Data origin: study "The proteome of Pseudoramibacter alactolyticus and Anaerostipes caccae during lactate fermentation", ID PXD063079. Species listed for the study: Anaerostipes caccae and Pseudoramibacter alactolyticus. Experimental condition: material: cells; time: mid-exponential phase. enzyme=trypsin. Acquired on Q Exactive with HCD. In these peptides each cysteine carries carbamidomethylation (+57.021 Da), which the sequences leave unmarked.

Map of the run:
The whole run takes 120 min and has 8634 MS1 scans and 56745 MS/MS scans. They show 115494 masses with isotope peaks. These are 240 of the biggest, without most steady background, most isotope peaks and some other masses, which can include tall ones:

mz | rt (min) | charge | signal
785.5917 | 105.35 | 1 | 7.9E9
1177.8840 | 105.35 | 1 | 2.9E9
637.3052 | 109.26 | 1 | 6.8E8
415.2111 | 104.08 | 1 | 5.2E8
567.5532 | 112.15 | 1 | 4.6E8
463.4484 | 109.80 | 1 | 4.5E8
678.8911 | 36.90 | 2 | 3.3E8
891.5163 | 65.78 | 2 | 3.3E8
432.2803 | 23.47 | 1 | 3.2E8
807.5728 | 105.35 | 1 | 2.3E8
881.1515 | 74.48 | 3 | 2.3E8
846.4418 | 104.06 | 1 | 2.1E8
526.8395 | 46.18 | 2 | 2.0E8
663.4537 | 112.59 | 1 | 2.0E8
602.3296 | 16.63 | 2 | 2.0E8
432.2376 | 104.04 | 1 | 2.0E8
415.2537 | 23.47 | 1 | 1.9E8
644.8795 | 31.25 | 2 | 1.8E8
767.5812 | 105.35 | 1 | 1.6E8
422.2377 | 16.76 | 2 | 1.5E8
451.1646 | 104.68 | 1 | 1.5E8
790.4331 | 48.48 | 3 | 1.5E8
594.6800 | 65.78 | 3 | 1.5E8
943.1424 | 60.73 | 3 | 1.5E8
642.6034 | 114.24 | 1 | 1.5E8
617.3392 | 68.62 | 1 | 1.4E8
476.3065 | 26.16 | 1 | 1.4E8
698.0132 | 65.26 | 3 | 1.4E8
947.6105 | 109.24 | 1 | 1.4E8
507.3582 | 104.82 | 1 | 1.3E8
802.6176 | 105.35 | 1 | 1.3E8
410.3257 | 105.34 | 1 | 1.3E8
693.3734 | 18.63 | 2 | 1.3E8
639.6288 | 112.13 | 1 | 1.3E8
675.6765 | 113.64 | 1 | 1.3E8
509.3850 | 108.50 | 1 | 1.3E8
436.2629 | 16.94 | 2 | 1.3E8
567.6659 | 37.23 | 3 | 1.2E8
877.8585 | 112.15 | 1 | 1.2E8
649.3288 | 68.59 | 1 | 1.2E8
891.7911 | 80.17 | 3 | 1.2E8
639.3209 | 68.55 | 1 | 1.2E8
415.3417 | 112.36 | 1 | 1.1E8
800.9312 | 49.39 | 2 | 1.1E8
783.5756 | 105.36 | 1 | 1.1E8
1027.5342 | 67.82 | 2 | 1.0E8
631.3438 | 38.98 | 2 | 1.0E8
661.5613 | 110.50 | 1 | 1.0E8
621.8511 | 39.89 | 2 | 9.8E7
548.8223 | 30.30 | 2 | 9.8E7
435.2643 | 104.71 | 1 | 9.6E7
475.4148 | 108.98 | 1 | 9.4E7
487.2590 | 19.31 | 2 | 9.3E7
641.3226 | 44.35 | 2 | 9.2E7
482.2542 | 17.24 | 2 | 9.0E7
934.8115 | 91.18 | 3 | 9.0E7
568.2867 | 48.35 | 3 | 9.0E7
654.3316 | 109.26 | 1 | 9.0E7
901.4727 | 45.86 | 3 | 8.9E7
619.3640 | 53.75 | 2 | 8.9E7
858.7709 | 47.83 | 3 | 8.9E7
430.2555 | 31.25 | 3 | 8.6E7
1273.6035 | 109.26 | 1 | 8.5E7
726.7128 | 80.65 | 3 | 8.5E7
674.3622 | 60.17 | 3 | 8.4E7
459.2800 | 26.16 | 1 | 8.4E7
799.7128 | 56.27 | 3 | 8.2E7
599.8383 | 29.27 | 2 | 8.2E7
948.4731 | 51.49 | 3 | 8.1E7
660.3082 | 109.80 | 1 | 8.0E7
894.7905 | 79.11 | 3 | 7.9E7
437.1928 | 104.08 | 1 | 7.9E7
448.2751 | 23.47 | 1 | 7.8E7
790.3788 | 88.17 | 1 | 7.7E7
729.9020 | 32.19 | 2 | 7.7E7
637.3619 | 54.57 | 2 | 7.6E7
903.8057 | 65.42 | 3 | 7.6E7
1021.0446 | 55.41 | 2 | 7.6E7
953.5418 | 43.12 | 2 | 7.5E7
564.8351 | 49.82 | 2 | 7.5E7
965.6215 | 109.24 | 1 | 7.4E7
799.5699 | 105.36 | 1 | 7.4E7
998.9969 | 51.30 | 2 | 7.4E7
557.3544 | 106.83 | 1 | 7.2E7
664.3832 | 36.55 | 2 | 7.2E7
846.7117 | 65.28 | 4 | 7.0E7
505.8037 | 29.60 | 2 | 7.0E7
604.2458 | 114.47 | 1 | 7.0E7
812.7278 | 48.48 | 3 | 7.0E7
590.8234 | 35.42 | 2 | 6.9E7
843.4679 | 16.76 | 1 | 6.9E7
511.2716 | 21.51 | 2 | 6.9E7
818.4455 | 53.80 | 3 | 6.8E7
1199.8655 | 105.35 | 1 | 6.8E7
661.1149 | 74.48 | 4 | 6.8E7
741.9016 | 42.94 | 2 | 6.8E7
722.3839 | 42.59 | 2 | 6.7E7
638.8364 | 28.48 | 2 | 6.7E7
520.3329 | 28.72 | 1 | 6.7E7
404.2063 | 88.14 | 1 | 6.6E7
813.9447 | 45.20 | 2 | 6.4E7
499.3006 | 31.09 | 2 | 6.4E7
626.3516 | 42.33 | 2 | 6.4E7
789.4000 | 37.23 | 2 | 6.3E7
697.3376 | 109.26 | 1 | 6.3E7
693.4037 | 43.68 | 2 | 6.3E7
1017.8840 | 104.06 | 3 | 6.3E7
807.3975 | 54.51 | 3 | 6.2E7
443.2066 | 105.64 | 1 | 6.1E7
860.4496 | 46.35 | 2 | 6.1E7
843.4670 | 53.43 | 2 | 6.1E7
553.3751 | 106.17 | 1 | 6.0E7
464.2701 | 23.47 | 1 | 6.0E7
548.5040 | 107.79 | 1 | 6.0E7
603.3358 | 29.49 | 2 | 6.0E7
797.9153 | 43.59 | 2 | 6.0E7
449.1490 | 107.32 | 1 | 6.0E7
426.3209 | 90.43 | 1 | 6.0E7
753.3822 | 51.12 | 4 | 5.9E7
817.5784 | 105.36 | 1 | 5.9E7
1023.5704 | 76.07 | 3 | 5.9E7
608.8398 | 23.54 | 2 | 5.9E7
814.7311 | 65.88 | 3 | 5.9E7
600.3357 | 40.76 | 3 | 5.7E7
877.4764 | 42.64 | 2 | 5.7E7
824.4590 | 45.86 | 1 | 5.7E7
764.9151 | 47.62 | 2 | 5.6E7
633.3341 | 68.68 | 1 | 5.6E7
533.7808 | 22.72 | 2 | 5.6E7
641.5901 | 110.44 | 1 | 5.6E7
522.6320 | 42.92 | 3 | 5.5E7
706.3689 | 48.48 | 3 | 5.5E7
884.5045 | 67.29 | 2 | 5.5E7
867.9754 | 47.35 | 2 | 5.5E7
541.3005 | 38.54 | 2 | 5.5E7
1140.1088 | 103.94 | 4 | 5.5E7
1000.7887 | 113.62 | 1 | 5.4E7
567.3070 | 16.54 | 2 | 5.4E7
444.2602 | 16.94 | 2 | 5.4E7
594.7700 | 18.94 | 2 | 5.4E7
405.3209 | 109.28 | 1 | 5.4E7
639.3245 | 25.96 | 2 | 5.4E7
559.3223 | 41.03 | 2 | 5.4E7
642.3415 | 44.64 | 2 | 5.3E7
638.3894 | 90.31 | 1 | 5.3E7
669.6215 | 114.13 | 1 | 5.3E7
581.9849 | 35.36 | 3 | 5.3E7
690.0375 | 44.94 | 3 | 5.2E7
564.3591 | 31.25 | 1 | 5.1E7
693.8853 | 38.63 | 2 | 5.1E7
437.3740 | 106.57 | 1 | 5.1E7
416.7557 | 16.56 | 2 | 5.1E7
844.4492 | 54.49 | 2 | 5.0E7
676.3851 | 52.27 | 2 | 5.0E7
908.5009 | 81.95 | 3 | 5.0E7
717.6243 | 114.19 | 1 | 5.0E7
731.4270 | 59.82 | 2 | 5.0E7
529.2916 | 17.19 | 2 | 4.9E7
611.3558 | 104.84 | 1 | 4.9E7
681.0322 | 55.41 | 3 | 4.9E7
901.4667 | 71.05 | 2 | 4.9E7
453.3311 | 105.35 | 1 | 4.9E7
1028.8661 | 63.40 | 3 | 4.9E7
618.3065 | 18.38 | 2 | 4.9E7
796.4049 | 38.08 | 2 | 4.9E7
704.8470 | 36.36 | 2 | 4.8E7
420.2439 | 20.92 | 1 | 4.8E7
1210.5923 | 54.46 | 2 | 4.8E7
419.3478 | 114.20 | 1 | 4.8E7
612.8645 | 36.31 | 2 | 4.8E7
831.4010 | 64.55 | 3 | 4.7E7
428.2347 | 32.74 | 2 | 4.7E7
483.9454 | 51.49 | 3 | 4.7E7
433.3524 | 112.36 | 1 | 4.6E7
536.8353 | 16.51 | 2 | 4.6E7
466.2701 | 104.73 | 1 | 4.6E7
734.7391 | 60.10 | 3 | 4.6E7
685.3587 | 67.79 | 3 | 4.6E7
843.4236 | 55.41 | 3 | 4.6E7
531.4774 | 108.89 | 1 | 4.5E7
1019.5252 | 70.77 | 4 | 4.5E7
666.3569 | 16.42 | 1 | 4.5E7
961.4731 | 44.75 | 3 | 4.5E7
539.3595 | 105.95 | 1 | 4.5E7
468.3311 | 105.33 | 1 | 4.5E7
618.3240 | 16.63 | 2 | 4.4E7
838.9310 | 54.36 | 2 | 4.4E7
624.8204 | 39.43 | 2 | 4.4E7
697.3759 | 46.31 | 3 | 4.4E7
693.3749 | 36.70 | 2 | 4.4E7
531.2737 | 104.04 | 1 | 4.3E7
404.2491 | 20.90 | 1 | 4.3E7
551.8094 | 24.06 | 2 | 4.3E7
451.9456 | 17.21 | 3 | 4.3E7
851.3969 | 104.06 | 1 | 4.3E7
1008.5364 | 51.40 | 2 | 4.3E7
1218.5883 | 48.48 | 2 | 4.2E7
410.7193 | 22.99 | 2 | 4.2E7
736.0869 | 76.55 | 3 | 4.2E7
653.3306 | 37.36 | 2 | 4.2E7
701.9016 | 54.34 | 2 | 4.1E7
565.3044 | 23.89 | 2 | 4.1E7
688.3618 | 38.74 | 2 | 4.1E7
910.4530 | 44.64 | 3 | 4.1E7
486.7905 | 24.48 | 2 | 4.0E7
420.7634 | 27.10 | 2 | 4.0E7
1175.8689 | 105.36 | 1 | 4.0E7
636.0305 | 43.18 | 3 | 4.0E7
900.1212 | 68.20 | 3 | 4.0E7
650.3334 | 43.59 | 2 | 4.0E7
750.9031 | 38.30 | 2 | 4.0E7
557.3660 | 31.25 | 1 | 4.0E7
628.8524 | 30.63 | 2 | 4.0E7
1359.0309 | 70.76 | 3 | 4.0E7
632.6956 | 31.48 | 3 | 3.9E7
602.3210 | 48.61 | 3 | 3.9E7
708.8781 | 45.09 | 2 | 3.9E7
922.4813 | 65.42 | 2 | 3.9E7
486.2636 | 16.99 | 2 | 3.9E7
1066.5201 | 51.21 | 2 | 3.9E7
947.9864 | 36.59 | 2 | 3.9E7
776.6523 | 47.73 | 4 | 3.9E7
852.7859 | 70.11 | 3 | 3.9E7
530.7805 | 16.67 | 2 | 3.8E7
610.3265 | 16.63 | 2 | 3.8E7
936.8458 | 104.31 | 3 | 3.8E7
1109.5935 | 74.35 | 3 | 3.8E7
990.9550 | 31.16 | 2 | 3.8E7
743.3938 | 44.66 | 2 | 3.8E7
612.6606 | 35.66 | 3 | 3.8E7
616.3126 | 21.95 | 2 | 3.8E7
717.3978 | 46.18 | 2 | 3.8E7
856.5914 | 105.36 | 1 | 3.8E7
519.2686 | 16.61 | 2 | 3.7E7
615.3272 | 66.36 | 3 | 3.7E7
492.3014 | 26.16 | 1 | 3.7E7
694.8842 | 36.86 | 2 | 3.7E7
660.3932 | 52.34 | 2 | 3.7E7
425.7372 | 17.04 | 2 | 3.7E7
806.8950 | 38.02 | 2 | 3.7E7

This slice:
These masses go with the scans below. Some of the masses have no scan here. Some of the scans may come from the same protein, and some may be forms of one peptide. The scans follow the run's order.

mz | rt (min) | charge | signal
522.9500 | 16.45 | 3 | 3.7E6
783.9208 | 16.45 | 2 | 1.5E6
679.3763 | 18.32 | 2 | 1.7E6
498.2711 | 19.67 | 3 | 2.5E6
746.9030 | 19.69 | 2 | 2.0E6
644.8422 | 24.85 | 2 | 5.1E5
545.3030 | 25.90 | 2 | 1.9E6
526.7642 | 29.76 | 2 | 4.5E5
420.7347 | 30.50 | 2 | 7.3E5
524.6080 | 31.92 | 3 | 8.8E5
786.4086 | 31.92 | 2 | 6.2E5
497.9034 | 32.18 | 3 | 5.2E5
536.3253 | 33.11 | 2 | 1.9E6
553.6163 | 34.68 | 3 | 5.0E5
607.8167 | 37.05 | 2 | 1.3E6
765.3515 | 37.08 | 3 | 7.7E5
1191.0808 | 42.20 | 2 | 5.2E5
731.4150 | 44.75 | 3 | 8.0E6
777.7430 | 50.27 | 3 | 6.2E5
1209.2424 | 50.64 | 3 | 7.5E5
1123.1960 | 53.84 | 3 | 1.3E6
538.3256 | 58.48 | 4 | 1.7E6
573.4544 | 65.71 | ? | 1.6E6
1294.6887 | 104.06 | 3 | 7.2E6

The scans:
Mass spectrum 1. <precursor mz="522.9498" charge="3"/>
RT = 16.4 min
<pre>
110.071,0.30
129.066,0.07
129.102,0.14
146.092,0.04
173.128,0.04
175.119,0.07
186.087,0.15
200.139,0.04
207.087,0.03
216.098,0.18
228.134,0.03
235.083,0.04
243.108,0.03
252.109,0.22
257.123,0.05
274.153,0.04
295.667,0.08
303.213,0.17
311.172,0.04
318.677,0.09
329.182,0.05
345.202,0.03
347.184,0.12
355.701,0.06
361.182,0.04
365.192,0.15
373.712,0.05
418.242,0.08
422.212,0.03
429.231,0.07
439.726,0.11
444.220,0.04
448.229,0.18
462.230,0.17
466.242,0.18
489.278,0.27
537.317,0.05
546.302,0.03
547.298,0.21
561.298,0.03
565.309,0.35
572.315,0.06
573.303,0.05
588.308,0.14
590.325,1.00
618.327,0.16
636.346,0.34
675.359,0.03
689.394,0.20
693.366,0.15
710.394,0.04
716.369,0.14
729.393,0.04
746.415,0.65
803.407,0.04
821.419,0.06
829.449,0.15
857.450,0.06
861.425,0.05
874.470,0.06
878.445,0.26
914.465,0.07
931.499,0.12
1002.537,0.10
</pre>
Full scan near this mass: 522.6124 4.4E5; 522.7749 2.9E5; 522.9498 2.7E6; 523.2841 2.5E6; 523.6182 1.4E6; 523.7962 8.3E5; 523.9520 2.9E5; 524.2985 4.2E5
Marked peaks: 303.213 y2, 418.242 y3, 489.278 y4, 590.325 y5, 295.667 y5^2, 689.394 y6, 345.202 y6^2, 746.415 y7, 373.712 y7^2, 874.470 y8, 931.499 y9, 1002.537 y10, 252.109 b2, 365.192 b3, 466.242 b4, 565.309 b5, 636.346 b6, 318.677 b6^2, 693.366 b7, 347.184 b7^2, 821.419 b8, 878.445 b9, 439.726 b9^2, 129.102 y1-H2O, 572.315 y5-H2O, 573.303 y5-NH3, 729.393 y7-NH3, 857.450 y8-NH3, 429.231 y8-NH3^2, 914.465 y9-NH3, 235.083 b2-NH3, 448.229 b4-H2O, 547.298 b5-H2O, 274.153 b5-H2O^2, 618.327 b6-H2O, 675.359 b7-H2O, 803.407 b8-H2O, 861.425 b9-NH3, 537.317 a5, 129.066 int(AG), 186.087 int(GQ), 200.139 int(NI-CO), 228.134 int(NI), 243.108 int(GQG), 257.123 int(AGQ), 311.172 int(NIT-H2O), 329.182 int(NIT), 444.220 int(TADR), 110.071 imm H
Sequence: HNITVAGQGVTADRK
How sure: 99%
Competing matches: none found

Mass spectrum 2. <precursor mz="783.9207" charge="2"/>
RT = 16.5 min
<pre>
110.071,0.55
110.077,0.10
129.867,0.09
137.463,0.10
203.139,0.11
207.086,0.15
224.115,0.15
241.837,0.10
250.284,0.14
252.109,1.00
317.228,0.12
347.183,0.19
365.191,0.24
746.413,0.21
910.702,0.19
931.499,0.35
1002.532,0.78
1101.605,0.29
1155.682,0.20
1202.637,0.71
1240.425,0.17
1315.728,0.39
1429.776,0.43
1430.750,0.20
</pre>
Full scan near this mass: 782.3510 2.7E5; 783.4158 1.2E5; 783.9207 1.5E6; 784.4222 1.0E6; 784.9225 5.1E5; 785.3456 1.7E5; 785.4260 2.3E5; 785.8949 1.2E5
Same neutral mass as scan 1, at another charge and at about the same time. Shared peaks include that scan's b2, b3, b7^2, y7, y9 and y10.
Marked peaks: 746.413 y7, 931.499 y9, 1002.532 y10, 1101.605 y11, 1202.637 y12, 1315.728 y13, 1429.776 y14, 252.109 b2, 365.191 b3, 347.183 b7^2, 224.115 a2, 110.071 imm H
Sequence: HNITVAGQGVTADRK
How sure: 99%
Competing matches: none found

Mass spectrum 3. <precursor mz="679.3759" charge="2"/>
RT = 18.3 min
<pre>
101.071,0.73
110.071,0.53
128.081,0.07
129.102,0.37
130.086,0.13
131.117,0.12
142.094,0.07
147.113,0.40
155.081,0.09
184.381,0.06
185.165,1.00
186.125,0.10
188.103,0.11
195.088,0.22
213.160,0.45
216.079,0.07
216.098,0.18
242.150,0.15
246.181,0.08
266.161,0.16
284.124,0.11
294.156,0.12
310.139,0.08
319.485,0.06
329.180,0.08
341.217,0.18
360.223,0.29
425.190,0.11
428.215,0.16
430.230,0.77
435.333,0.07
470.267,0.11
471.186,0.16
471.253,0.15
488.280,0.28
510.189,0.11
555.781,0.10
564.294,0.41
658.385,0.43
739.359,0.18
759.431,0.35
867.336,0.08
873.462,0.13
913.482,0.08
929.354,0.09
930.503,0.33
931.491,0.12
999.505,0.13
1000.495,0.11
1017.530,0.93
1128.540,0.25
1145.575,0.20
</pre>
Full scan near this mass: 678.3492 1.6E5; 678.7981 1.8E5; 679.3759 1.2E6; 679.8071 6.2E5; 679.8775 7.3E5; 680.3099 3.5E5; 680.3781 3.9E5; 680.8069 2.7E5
Marked peaks: 147.113 y1, 246.181 y2, 360.223 y3, 488.280 y4, 658.385 y6, 759.431 y7, 930.503 y9, 1017.530 y10, 1145.575 y11, 213.160 b2, 341.217 b3, 129.102 y1-H2O, 130.086 y1-NH3, 471.253 y4-NH3, 913.482 y9-NH3, 999.505 y10-H2O, 1000.495 y10-NH3, 564.294 y11-H2O^2, 185.165 a2, 188.103 int(QS-CO), 216.098 int(QS), 242.150 int(LQ), 329.180 int(LQS), 101.071 imm Q
Sequence: VLQSGNTGIQNVK
How sure: 99%
Competing matches: none found

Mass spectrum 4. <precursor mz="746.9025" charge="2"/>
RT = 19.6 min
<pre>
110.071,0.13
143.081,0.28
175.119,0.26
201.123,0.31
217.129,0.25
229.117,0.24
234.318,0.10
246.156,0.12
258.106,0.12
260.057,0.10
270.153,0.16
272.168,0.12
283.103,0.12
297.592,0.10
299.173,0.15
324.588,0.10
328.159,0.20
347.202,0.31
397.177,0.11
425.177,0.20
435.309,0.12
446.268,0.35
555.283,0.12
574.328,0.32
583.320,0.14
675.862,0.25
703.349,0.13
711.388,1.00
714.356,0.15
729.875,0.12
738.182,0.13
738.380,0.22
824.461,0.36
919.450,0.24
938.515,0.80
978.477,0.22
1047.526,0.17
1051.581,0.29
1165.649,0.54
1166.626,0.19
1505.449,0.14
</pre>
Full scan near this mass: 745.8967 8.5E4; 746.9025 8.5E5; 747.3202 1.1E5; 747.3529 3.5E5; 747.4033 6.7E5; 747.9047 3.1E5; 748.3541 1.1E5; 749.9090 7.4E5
Marked peaks: 175.119 y1, 246.156 y2, 347.202 y3, 446.268 y4, 574.328 y5, 711.388 y6, 824.461 y7, 938.515 y8, 1051.581 y9, 1165.649 y10, 583.320 y10^2, 675.862 y12^2, 143.081 b2, 328.159 b4, 555.283 b6, 1047.526 b10, 425.177 b5-NH3, 738.380 precursor-NH3^2, 201.123 int(VT), 110.071 imm H
Sequence: AAGQNLNLHQVTAR
How sure: 99%
Competing matches: none found

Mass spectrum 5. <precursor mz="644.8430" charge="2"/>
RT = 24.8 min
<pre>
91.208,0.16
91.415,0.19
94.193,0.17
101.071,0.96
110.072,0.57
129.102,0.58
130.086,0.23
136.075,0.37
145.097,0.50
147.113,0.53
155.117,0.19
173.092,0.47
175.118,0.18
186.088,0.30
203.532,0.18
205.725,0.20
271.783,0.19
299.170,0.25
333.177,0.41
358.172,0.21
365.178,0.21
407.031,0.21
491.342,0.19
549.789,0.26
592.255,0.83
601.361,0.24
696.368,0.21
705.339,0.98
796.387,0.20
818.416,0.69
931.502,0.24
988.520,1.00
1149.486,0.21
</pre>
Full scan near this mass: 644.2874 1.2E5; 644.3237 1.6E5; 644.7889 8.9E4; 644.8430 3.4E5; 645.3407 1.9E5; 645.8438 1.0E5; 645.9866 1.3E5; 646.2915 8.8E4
Marked peaks: 147.113 y1, 333.177 y3, 592.255 y6, 705.339 y7, 818.416 y8, 931.502 y9, 988.520 y10, 173.092 b2, 358.172 b4, 129.102 y1-H2O, 130.086 y1-NH3, 549.789 y11-H2O^2, 145.097 a2, 186.088 int(QG), 299.170 int(QGL), 101.071 imm Q
Sequence: TAQGLILGSDGEK
How sure: 99%
Competing matches: none found

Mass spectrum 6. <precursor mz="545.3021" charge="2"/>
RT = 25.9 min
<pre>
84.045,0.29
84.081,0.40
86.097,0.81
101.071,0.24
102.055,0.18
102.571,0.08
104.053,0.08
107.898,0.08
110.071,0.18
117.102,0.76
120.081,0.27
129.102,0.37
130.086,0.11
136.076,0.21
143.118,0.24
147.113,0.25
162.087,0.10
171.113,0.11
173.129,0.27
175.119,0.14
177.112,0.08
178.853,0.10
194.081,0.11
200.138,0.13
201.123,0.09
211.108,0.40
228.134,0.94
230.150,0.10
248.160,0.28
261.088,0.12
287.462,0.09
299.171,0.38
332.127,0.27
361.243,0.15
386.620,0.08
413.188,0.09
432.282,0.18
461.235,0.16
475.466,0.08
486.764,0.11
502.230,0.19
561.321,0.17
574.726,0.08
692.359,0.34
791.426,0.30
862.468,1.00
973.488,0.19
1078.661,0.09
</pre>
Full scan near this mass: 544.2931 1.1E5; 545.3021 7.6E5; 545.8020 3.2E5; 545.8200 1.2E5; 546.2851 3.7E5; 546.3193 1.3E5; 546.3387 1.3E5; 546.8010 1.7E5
Marked peaks: 147.113 y1, 248.160 y2, 361.243 y3, 432.282 y4, 561.321 y5, 692.359 y6, 791.426 y7, 862.468 y8, 228.134 b2, 299.171 b3, 129.102 y1-H2O, 130.086 y1-NH3, 230.150 y2-H2O, 973.488 y9-NH3, 486.764 y9-H2O^2, 211.108 b2-NH3, 200.138 a2, 143.118 int(AV-CO), 171.113 int(AV), 261.088 int(ME), 332.127 int(MEA), 84.045 imm E-H2O, 84.081 imm K-NH3, 86.097 imm L/I, 101.071 imm Q, 102.055 imm E, 104.053 imm M
Sequence: VQAVMEAITK
How sure: 99%
Competing matches: none found

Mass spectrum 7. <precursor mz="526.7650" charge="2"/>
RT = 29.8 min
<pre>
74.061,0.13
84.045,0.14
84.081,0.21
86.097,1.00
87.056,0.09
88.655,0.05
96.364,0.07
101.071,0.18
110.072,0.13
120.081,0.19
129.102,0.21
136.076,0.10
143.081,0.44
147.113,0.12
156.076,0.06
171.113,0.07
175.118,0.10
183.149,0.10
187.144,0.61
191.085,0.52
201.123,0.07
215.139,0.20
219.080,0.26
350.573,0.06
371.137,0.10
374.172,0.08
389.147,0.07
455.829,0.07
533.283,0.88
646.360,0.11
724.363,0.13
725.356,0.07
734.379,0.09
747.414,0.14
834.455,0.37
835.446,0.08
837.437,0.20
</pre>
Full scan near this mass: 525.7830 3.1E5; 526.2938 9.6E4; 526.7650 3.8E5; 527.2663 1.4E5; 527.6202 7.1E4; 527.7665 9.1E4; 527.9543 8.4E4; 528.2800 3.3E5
Marked peaks: 175.118 y1, 533.283 y5, 646.360 y6, 747.414 y7, 834.455 y8, 219.080 b2, 389.147 b4-H2O, 191.085 a2, 187.144 int(TL-CO), 215.139 int(TL), 74.061 imm T, 86.097 imm L/I, 120.081 imm F
Sequence: SMSTLPFGGR
How sure: 99%
Competing matches: none found

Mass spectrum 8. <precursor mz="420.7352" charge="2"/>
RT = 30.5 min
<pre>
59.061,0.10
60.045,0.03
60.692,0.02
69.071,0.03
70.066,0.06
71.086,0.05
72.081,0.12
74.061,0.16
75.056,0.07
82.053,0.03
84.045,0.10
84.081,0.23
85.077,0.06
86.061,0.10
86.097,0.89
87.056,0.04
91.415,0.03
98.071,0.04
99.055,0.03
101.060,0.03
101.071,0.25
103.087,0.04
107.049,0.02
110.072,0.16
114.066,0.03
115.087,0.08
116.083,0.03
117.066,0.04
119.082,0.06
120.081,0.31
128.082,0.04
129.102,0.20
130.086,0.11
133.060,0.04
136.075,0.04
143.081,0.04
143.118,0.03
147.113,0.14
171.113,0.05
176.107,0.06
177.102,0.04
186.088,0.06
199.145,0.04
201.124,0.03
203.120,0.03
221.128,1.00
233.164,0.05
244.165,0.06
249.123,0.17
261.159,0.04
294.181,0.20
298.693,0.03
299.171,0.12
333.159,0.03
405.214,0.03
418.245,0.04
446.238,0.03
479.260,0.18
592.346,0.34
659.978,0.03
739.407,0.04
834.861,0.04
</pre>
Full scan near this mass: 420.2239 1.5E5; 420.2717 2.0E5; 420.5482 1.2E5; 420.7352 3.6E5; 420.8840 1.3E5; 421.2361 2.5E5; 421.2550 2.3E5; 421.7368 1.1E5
Marked peaks: 147.113 y1, 294.181 y2, 479.260 y4, 592.346 y5, 739.407 y6, 249.123 b2, 129.102 y1-H2O, 130.086 y1-NH3, 405.214 y3-NH3, 74.061 a1, 221.128 a2, 143.118 int(LG-CO), 171.113 int(LG), 186.088 int(GQ), 233.164 int(FL-CO), 261.159 int(FL), 299.171 int(LGQ), 446.238 int(FLGQ), 84.045 imm Q-NH3, 84.081 imm K-NH3, 86.097 imm L/I, 101.071 imm Q, 120.081 imm F
Sequence: TFLGQFK
How sure: 85%
Competing matches: none found

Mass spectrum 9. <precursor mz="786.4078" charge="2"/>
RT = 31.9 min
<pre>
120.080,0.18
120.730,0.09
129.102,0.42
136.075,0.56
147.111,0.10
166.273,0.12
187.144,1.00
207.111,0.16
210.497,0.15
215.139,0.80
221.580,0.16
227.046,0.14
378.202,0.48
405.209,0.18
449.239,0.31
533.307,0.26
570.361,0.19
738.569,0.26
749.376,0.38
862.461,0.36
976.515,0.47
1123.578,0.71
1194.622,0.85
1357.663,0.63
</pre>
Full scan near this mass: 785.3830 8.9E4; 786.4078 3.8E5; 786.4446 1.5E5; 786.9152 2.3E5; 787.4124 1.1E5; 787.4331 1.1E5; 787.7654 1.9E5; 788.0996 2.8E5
Marked peaks: 147.111 y1, 533.307 y4, 749.376 y6, 862.461 y7, 976.515 y8, 1123.578 y9, 1194.622 y10, 1357.663 y11, 215.139 b2, 378.202 b3, 449.239 b4, 129.102 y1-H2O, 187.144 a2, 120.080 imm F, 136.075 imm Y
Sequence: TLYAFNITDRTEK
How sure: 99%
Competing matches: none found

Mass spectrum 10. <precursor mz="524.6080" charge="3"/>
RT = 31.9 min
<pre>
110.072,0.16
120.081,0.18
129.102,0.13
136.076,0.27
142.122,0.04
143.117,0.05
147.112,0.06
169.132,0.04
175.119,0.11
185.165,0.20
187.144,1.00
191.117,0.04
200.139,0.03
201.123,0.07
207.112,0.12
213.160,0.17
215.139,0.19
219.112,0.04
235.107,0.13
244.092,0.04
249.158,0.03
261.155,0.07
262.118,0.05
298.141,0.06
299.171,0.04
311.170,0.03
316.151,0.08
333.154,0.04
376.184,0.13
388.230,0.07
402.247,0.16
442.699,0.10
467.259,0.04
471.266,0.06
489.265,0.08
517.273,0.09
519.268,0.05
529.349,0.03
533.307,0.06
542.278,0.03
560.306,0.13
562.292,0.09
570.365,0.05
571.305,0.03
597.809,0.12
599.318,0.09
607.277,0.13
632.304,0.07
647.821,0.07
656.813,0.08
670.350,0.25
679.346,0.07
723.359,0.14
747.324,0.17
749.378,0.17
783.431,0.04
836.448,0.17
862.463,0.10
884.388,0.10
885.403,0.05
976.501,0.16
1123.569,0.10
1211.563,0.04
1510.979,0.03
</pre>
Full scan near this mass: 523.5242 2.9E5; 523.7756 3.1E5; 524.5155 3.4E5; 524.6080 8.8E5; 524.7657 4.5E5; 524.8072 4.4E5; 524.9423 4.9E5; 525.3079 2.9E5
The same neutral mass as scan 9, at another charge and at about the same time. Recurring here: scan 9's b2, y1, y4, y6, y7, y8 and y9.
Marked peaks: 147.112 y1, 533.307 y4, 749.378 y6, 862.463 y7, 976.501 y8, 1123.569 y9, 562.292 y9^2, 597.809 y10^2, 679.346 y11^2, 215.139 b2, 129.102 y1-H2O, 316.151 y5-NH3^2, 187.144 a2, 333.154 int(AFN), 120.081 imm F, 136.076 imm Y
Sequence: TLYAFNITDRTEK
How sure: 99%
Competing matches: none found

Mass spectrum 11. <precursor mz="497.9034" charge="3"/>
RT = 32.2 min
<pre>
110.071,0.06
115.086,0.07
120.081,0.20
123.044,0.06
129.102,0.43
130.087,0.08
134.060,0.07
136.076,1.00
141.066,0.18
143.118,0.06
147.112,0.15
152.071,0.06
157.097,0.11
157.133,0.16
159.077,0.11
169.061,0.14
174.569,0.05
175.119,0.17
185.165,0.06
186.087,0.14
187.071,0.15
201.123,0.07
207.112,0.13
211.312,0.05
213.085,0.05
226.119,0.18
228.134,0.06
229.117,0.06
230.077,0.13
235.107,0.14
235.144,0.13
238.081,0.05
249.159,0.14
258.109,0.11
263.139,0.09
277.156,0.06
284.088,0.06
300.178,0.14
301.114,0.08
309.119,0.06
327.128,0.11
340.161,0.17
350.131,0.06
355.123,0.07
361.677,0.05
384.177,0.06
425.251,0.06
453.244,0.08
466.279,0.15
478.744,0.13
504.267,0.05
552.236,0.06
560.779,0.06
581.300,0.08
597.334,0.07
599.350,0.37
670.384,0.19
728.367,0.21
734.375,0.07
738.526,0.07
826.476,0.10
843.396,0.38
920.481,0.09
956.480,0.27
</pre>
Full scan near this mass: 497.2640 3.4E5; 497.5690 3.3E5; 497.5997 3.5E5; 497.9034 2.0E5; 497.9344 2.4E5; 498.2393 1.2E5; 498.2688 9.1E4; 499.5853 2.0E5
Marked peaks: 175.119 y1, 466.279 y3, 581.300 y4, 728.367 y5, 843.396 y6, 956.480 y7, 478.744 y7^2, 186.087 b2, 301.114 b3, 169.061 b2-NH3, 284.088 b3-NH3, 355.123 b4-NH3, 350.131 int(DAY), 120.081 imm F, 136.076 imm Y
Sequence: ANDAYLDFDKYR via the M+1 peak
How sure: 99%
Competing matches: none found

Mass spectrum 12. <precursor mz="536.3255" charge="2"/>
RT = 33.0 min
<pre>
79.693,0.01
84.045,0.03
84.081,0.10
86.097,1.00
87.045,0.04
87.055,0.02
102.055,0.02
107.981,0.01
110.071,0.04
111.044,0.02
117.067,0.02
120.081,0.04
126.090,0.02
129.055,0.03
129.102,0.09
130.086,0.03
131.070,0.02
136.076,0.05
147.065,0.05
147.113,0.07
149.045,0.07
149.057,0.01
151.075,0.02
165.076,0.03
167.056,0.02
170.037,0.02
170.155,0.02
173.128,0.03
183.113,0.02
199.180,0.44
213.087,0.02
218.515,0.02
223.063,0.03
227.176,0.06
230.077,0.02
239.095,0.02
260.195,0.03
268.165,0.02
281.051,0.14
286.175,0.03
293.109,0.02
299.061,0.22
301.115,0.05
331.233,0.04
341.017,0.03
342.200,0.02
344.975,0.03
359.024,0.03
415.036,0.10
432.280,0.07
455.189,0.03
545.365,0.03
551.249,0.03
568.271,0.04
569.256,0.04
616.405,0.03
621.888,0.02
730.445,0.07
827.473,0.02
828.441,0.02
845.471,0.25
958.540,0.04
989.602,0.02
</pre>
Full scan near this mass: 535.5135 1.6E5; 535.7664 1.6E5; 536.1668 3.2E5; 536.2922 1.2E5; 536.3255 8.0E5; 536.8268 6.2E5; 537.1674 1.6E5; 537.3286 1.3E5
Marked peaks: 147.113 y1, 260.195 y2, 331.233 y3, 432.280 y4, 545.365 y5, 616.405 y6, 730.445 y7, 845.471 y8, 958.540 y9, 227.176 b2, 342.200 b3, 129.102 y1-H2O, 130.086 y1-NH3, 827.473 y8-H2O, 828.441 y8-NH3, 199.180 a2, 230.077 int(DN), 268.165 int(ALT-H2O), 286.175 int(ALT), 301.115 int(DNA), 84.081 imm K-NH3, 86.097 imm L/I, 87.055 imm N
Sequence: LIDNALTAIK
How sure: 99%
Competing matches: none found

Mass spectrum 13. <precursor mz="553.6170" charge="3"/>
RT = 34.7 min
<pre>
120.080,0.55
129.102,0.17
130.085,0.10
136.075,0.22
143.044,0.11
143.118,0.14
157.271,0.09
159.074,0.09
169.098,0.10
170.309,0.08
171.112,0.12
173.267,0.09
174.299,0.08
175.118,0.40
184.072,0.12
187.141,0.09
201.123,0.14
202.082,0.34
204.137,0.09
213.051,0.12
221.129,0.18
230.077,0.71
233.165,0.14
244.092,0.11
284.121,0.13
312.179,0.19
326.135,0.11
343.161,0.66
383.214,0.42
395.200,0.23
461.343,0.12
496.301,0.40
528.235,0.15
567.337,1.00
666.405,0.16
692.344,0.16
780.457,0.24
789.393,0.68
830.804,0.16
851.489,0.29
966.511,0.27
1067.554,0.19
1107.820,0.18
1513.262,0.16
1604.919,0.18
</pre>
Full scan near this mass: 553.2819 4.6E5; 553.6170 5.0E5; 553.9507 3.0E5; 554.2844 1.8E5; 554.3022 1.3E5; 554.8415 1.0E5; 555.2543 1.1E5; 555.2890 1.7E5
Marked peaks: 175.118 y1, 312.179 y2, 383.214 y3, 496.301 y4, 567.337 y5, 666.405 y6, 780.457 y7, 851.489 y8, 966.511 y9, 1067.554 y10, 230.077 b2, 343.161 b3, 213.051 b2-NH3, 326.135 b3-NH3, 202.082 a2, 143.118 int(VA-CO), 171.112 int(VA), 120.080 imm F
Sequence: NDLFTTDANVALAHR via the M+1 peak
How sure: 99%
Competing matches: none found

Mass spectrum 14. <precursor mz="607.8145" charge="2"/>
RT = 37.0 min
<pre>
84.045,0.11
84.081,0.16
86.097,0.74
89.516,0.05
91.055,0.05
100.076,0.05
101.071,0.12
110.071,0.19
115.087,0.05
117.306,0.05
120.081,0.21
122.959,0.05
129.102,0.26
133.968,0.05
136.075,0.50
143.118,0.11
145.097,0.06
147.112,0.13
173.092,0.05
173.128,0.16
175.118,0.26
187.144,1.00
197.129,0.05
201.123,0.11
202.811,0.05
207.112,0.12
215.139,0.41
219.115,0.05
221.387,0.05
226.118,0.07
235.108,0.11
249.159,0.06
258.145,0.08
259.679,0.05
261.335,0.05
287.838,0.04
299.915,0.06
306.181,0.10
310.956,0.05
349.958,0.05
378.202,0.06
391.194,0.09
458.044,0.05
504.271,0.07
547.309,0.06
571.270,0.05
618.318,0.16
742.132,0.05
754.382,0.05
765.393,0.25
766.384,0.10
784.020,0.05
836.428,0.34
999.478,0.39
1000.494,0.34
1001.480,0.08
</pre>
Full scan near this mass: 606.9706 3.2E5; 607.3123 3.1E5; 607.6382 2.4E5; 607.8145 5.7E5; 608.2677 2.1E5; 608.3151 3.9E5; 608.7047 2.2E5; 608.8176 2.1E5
Marked peaks: 175.118 y1, 391.194 y3, 504.271 y4, 618.318 y5, 765.393 y6, 836.428 y7, 999.478 y8, 215.139 b2, 378.202 b3, 197.129 b2-H2O, 187.144 a2, 207.112 int(YA-CO), 219.115 int(AF), 235.108 int(YA), 86.097 imm L/I, 120.081 imm F, 136.075 imm Y
Sequence: TLYAFNITDR via the M+1 peak
How sure: 99%
Competing matches: none found

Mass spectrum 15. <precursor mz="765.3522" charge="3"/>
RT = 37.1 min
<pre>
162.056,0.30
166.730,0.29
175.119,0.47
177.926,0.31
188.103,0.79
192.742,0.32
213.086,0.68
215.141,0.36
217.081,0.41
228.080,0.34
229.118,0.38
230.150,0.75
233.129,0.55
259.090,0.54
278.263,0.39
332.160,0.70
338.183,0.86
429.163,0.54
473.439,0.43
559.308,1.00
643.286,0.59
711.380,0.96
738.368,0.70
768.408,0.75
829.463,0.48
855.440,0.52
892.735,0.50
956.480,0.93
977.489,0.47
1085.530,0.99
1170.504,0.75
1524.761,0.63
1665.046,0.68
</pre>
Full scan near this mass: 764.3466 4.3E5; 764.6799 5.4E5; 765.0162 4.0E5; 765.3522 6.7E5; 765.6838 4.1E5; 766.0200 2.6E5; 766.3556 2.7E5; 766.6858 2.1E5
Marked peaks: no assignments
Sequence: unidentified

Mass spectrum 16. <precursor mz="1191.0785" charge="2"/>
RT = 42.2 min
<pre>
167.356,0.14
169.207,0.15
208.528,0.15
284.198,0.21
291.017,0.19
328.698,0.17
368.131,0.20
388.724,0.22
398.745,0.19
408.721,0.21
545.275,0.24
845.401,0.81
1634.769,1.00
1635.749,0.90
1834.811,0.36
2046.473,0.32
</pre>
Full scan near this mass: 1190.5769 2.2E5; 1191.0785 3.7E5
Marked peaks: 845.401 y7, 1634.769 y14, 1834.811 y16, 284.198 b3
Sequence: IIGVYEAPAYQCGIPEDVTER via the M+1 peak
How sure: 60%
Competing matches: none found

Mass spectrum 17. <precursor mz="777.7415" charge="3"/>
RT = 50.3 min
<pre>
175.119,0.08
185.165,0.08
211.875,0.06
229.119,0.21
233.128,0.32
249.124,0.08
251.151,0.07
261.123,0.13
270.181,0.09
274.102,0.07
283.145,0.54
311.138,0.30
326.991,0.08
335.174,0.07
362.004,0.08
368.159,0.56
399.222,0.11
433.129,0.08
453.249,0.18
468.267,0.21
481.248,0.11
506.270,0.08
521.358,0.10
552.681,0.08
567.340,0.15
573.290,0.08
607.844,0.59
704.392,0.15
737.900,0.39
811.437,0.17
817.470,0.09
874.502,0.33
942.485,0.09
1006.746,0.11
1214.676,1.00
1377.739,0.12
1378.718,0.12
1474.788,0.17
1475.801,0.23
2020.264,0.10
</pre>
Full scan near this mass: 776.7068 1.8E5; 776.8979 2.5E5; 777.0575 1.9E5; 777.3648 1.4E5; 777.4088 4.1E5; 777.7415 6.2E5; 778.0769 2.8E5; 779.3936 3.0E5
Marked peaks: 175.119 y1, 468.267 y4, 567.340 y5, 704.392 y6, 817.470 y7, 874.502 y8, 1214.676 y12, 607.844 y12^2, 1377.739 y13, 1474.788 y14, 737.900 y14^2, 811.437 y15^2, 311.138 b2, 368.159 b3, 481.248 b4, 283.145 a2, 453.249 a4, 229.119 int(VE), 233.128 int(PY-CO), 251.151 int(LH), 261.123 int(PY), 270.181 int(GLV), 399.222 int(GLVE), 1475.801 y14 iso1
Sequence: FYGLVEFPYPSGVGLHVGHVR via the M+1 peak
How sure: 99%
Competing matches: none found

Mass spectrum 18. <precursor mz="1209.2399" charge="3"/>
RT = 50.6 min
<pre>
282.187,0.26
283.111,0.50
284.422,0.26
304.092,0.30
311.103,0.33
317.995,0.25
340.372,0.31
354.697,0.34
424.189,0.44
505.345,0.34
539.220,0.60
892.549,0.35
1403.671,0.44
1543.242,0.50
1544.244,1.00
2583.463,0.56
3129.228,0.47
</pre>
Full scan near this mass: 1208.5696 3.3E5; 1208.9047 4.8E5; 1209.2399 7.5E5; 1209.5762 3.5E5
Marked peaks: 1543.242 y26^2, 311.103 b2, 424.189 b3, 539.220 b4, 283.111 a2
Sequence: M(+15.99)YIDPIAVQYPENLRDDHYVIATYYCATGR via the M+2 peak
How sure: 60%
Competing matches: none found

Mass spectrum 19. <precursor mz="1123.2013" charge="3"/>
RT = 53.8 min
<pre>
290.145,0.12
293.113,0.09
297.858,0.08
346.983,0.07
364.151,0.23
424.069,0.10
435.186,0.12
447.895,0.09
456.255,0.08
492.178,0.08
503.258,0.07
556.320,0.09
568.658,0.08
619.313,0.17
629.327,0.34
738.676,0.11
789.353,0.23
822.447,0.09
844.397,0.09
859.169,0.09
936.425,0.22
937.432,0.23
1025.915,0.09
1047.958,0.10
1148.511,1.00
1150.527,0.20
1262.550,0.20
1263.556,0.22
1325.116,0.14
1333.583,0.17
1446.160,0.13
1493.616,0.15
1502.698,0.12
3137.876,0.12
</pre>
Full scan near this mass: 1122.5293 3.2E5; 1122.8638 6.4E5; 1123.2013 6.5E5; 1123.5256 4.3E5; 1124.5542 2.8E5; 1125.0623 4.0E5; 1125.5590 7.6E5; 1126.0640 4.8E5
Marked peaks: 290.145 y2, 629.327 y5, 789.353 y6, 936.425 y7, 1148.511 y9, 1262.550 y10, 1333.583 y11, 1493.616 y12, 619.313 b6, 293.113 int(YE), 364.151 int(AYE), 435.186 int(AYEA), 937.432 y7 iso1, 1263.556 y10 iso1
Sequence: LAYEAAVGGVDIIKDDELCANPDFCPLEDR via the M+2 peak
How sure: 90%
Competing matches: none found

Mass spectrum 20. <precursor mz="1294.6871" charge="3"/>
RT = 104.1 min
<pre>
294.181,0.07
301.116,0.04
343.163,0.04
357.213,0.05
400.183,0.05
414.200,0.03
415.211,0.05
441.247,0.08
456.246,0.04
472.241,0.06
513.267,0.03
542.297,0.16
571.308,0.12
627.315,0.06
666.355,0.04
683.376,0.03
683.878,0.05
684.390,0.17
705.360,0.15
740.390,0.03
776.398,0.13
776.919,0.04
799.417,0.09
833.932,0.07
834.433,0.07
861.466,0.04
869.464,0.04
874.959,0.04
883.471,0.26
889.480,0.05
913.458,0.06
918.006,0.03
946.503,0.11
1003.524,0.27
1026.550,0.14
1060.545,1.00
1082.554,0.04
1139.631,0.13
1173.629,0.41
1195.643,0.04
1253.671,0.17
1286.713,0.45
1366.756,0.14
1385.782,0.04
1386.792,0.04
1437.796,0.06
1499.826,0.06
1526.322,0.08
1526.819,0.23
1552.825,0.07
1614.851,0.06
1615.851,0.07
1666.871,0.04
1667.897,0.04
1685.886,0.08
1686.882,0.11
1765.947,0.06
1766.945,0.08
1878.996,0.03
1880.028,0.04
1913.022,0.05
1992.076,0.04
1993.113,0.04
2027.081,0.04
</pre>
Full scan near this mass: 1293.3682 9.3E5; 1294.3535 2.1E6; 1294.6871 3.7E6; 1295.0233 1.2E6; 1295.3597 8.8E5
Marked peaks: 889.480 y15^2, 946.503 y16^2, 414.200 b4, 513.267 b5, 1552.825 b28-NH3^2
Sequence: AVN(+0.98)QVIKQQPM(+15.99)LHAVVSENGTQRILADYPEFVIR via the M+1 peak
How sure: 35%
Competing matches: AVNQ(+0.98)VIKQQPM(+15.99)LHAVVSENGTQRILADYPEFVIR via the M+1 peak (prob. 10%)

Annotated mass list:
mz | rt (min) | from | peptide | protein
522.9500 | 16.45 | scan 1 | HNITVAGQGVTADRK | Polymer-forming cytoskeletal (E6MIU8)
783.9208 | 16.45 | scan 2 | HNITVAGQGVTADRK | Polymer-forming cytoskeletal (E6MIU8)
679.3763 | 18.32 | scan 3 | VLQSGNTGIQNVK | G5 domain protein (E6MEY6)
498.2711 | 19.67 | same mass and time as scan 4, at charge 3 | AAGQNLNLHQVTAR | Polymer-forming cytoskeletal (E6MIU8)
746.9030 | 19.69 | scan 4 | AAGQNLNLHQVTAR | Polymer-forming cytoskeletal (E6MIU8)
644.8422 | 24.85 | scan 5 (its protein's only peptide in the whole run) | TAQGLILGSDGEK | leuS (rests on one peptide)
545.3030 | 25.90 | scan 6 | VQAVMEAITK | Ribulose bisphosphate carboxylase large chain, catalytic domain protein (E6MJM2)
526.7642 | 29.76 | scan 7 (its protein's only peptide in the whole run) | SMSTLPFGGR | glgD (rests on one peptide)
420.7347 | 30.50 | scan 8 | TFLGQFK | Ribulose bisphosphate carboxylase large chain, catalytic domain protein (E6MJM2)
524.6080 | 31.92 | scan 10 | TLYAFNITDRTEK | Ribulose bisphosphate carboxylase large chain, catalytic domain protein (E6MJM2)
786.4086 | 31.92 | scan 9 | TLYAFNITDRTEK | Ribulose bisphosphate carboxylase large chain, catalytic domain protein (E6MJM2)
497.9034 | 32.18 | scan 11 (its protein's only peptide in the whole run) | ANDAYLDFDKYR via the M+1 peak | glgD (rests on one peptide)
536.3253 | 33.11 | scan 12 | LIDNALTAIK | Ribulose bisphosphate carboxylase large chain, catalytic domain protein (E6MJM2)
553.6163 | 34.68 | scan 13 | NDLFTTDANVALAHR via the M+1 peak | Polymer-forming cytoskeletal (E6MIU8)
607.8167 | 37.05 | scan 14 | TLYAFNITDR via the M+1 peak | Ribulose bisphosphate carboxylase large chain, catalytic domain protein (E6MJM2)
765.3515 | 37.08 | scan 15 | no label | -
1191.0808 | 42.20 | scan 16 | IIGVYEAPAYQCGIPEDVTER via the M+1 peak (uncertain) | Ribulose bisphosphate carboxylase large chain, catalytic domain protein (E6MJM2), if the peptide is right
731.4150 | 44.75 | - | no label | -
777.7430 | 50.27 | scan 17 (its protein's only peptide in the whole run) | FYGLVEFPYPSGVGLHVGHVR via the M+1 peak | leuS (rests on one peptide)
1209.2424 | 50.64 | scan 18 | M(+15.99)YIDPIAVQYPENLRDDHYVIATYYCATGR via the M+2 peak (uncertain) | Ribulose bisphosphate carboxylase large chain, catalytic domain protein (E6MJM2), if the peptide is right
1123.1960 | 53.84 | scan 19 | LAYEAAVGGVDIIKDDELCANPDFCPLEDR via the M+2 peak | Ribulose bisphosphate carboxylase large chain, catalytic domain protein (E6MJM2)
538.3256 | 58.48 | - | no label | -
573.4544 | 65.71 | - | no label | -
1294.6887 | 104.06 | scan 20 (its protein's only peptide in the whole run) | AVN(+0.98)QVIKQQPM(+15.99)LHAVVSENGTQRILADYPEFVIR via the M+1 peak (only a guess) | AMP-binding enzyme (E6MGS5), if the peptide is right (rests on one peptide)

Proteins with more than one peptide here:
- Scans 1, 2, 4 and 13: 3 peptides of Polymer-forming cytoskeletal (HMP0721_1933, E6MIU8). These scans cover residues 50-64 and 108-136 of its 397 residues.
- Scans 5 and 17: 2 peptides of Leucine--tRNA ligase (leuS, E6MFM6). These scans cover residues 34-54 and 569-581 of its 803 residues.
- Scans 6, 8, 9, 10, 12, 14 and 19: 6 peptides of Ribulose bisphosphate carboxylase large chain, catalytic domain protein (HMP0721_2207, E6MJM2). These scans cover residues 132-138, 177-216 and 225-247 of its 440 residues. Scans 16 and 18 may belong here too.
- Scans 7 and 11: 2 peptides of Glucose-1-phosphate adenylyltransferase, GlgD subunit (glgD, E6MEA3). These scans cover residues 26-35 and 164-175 of its 371 residues.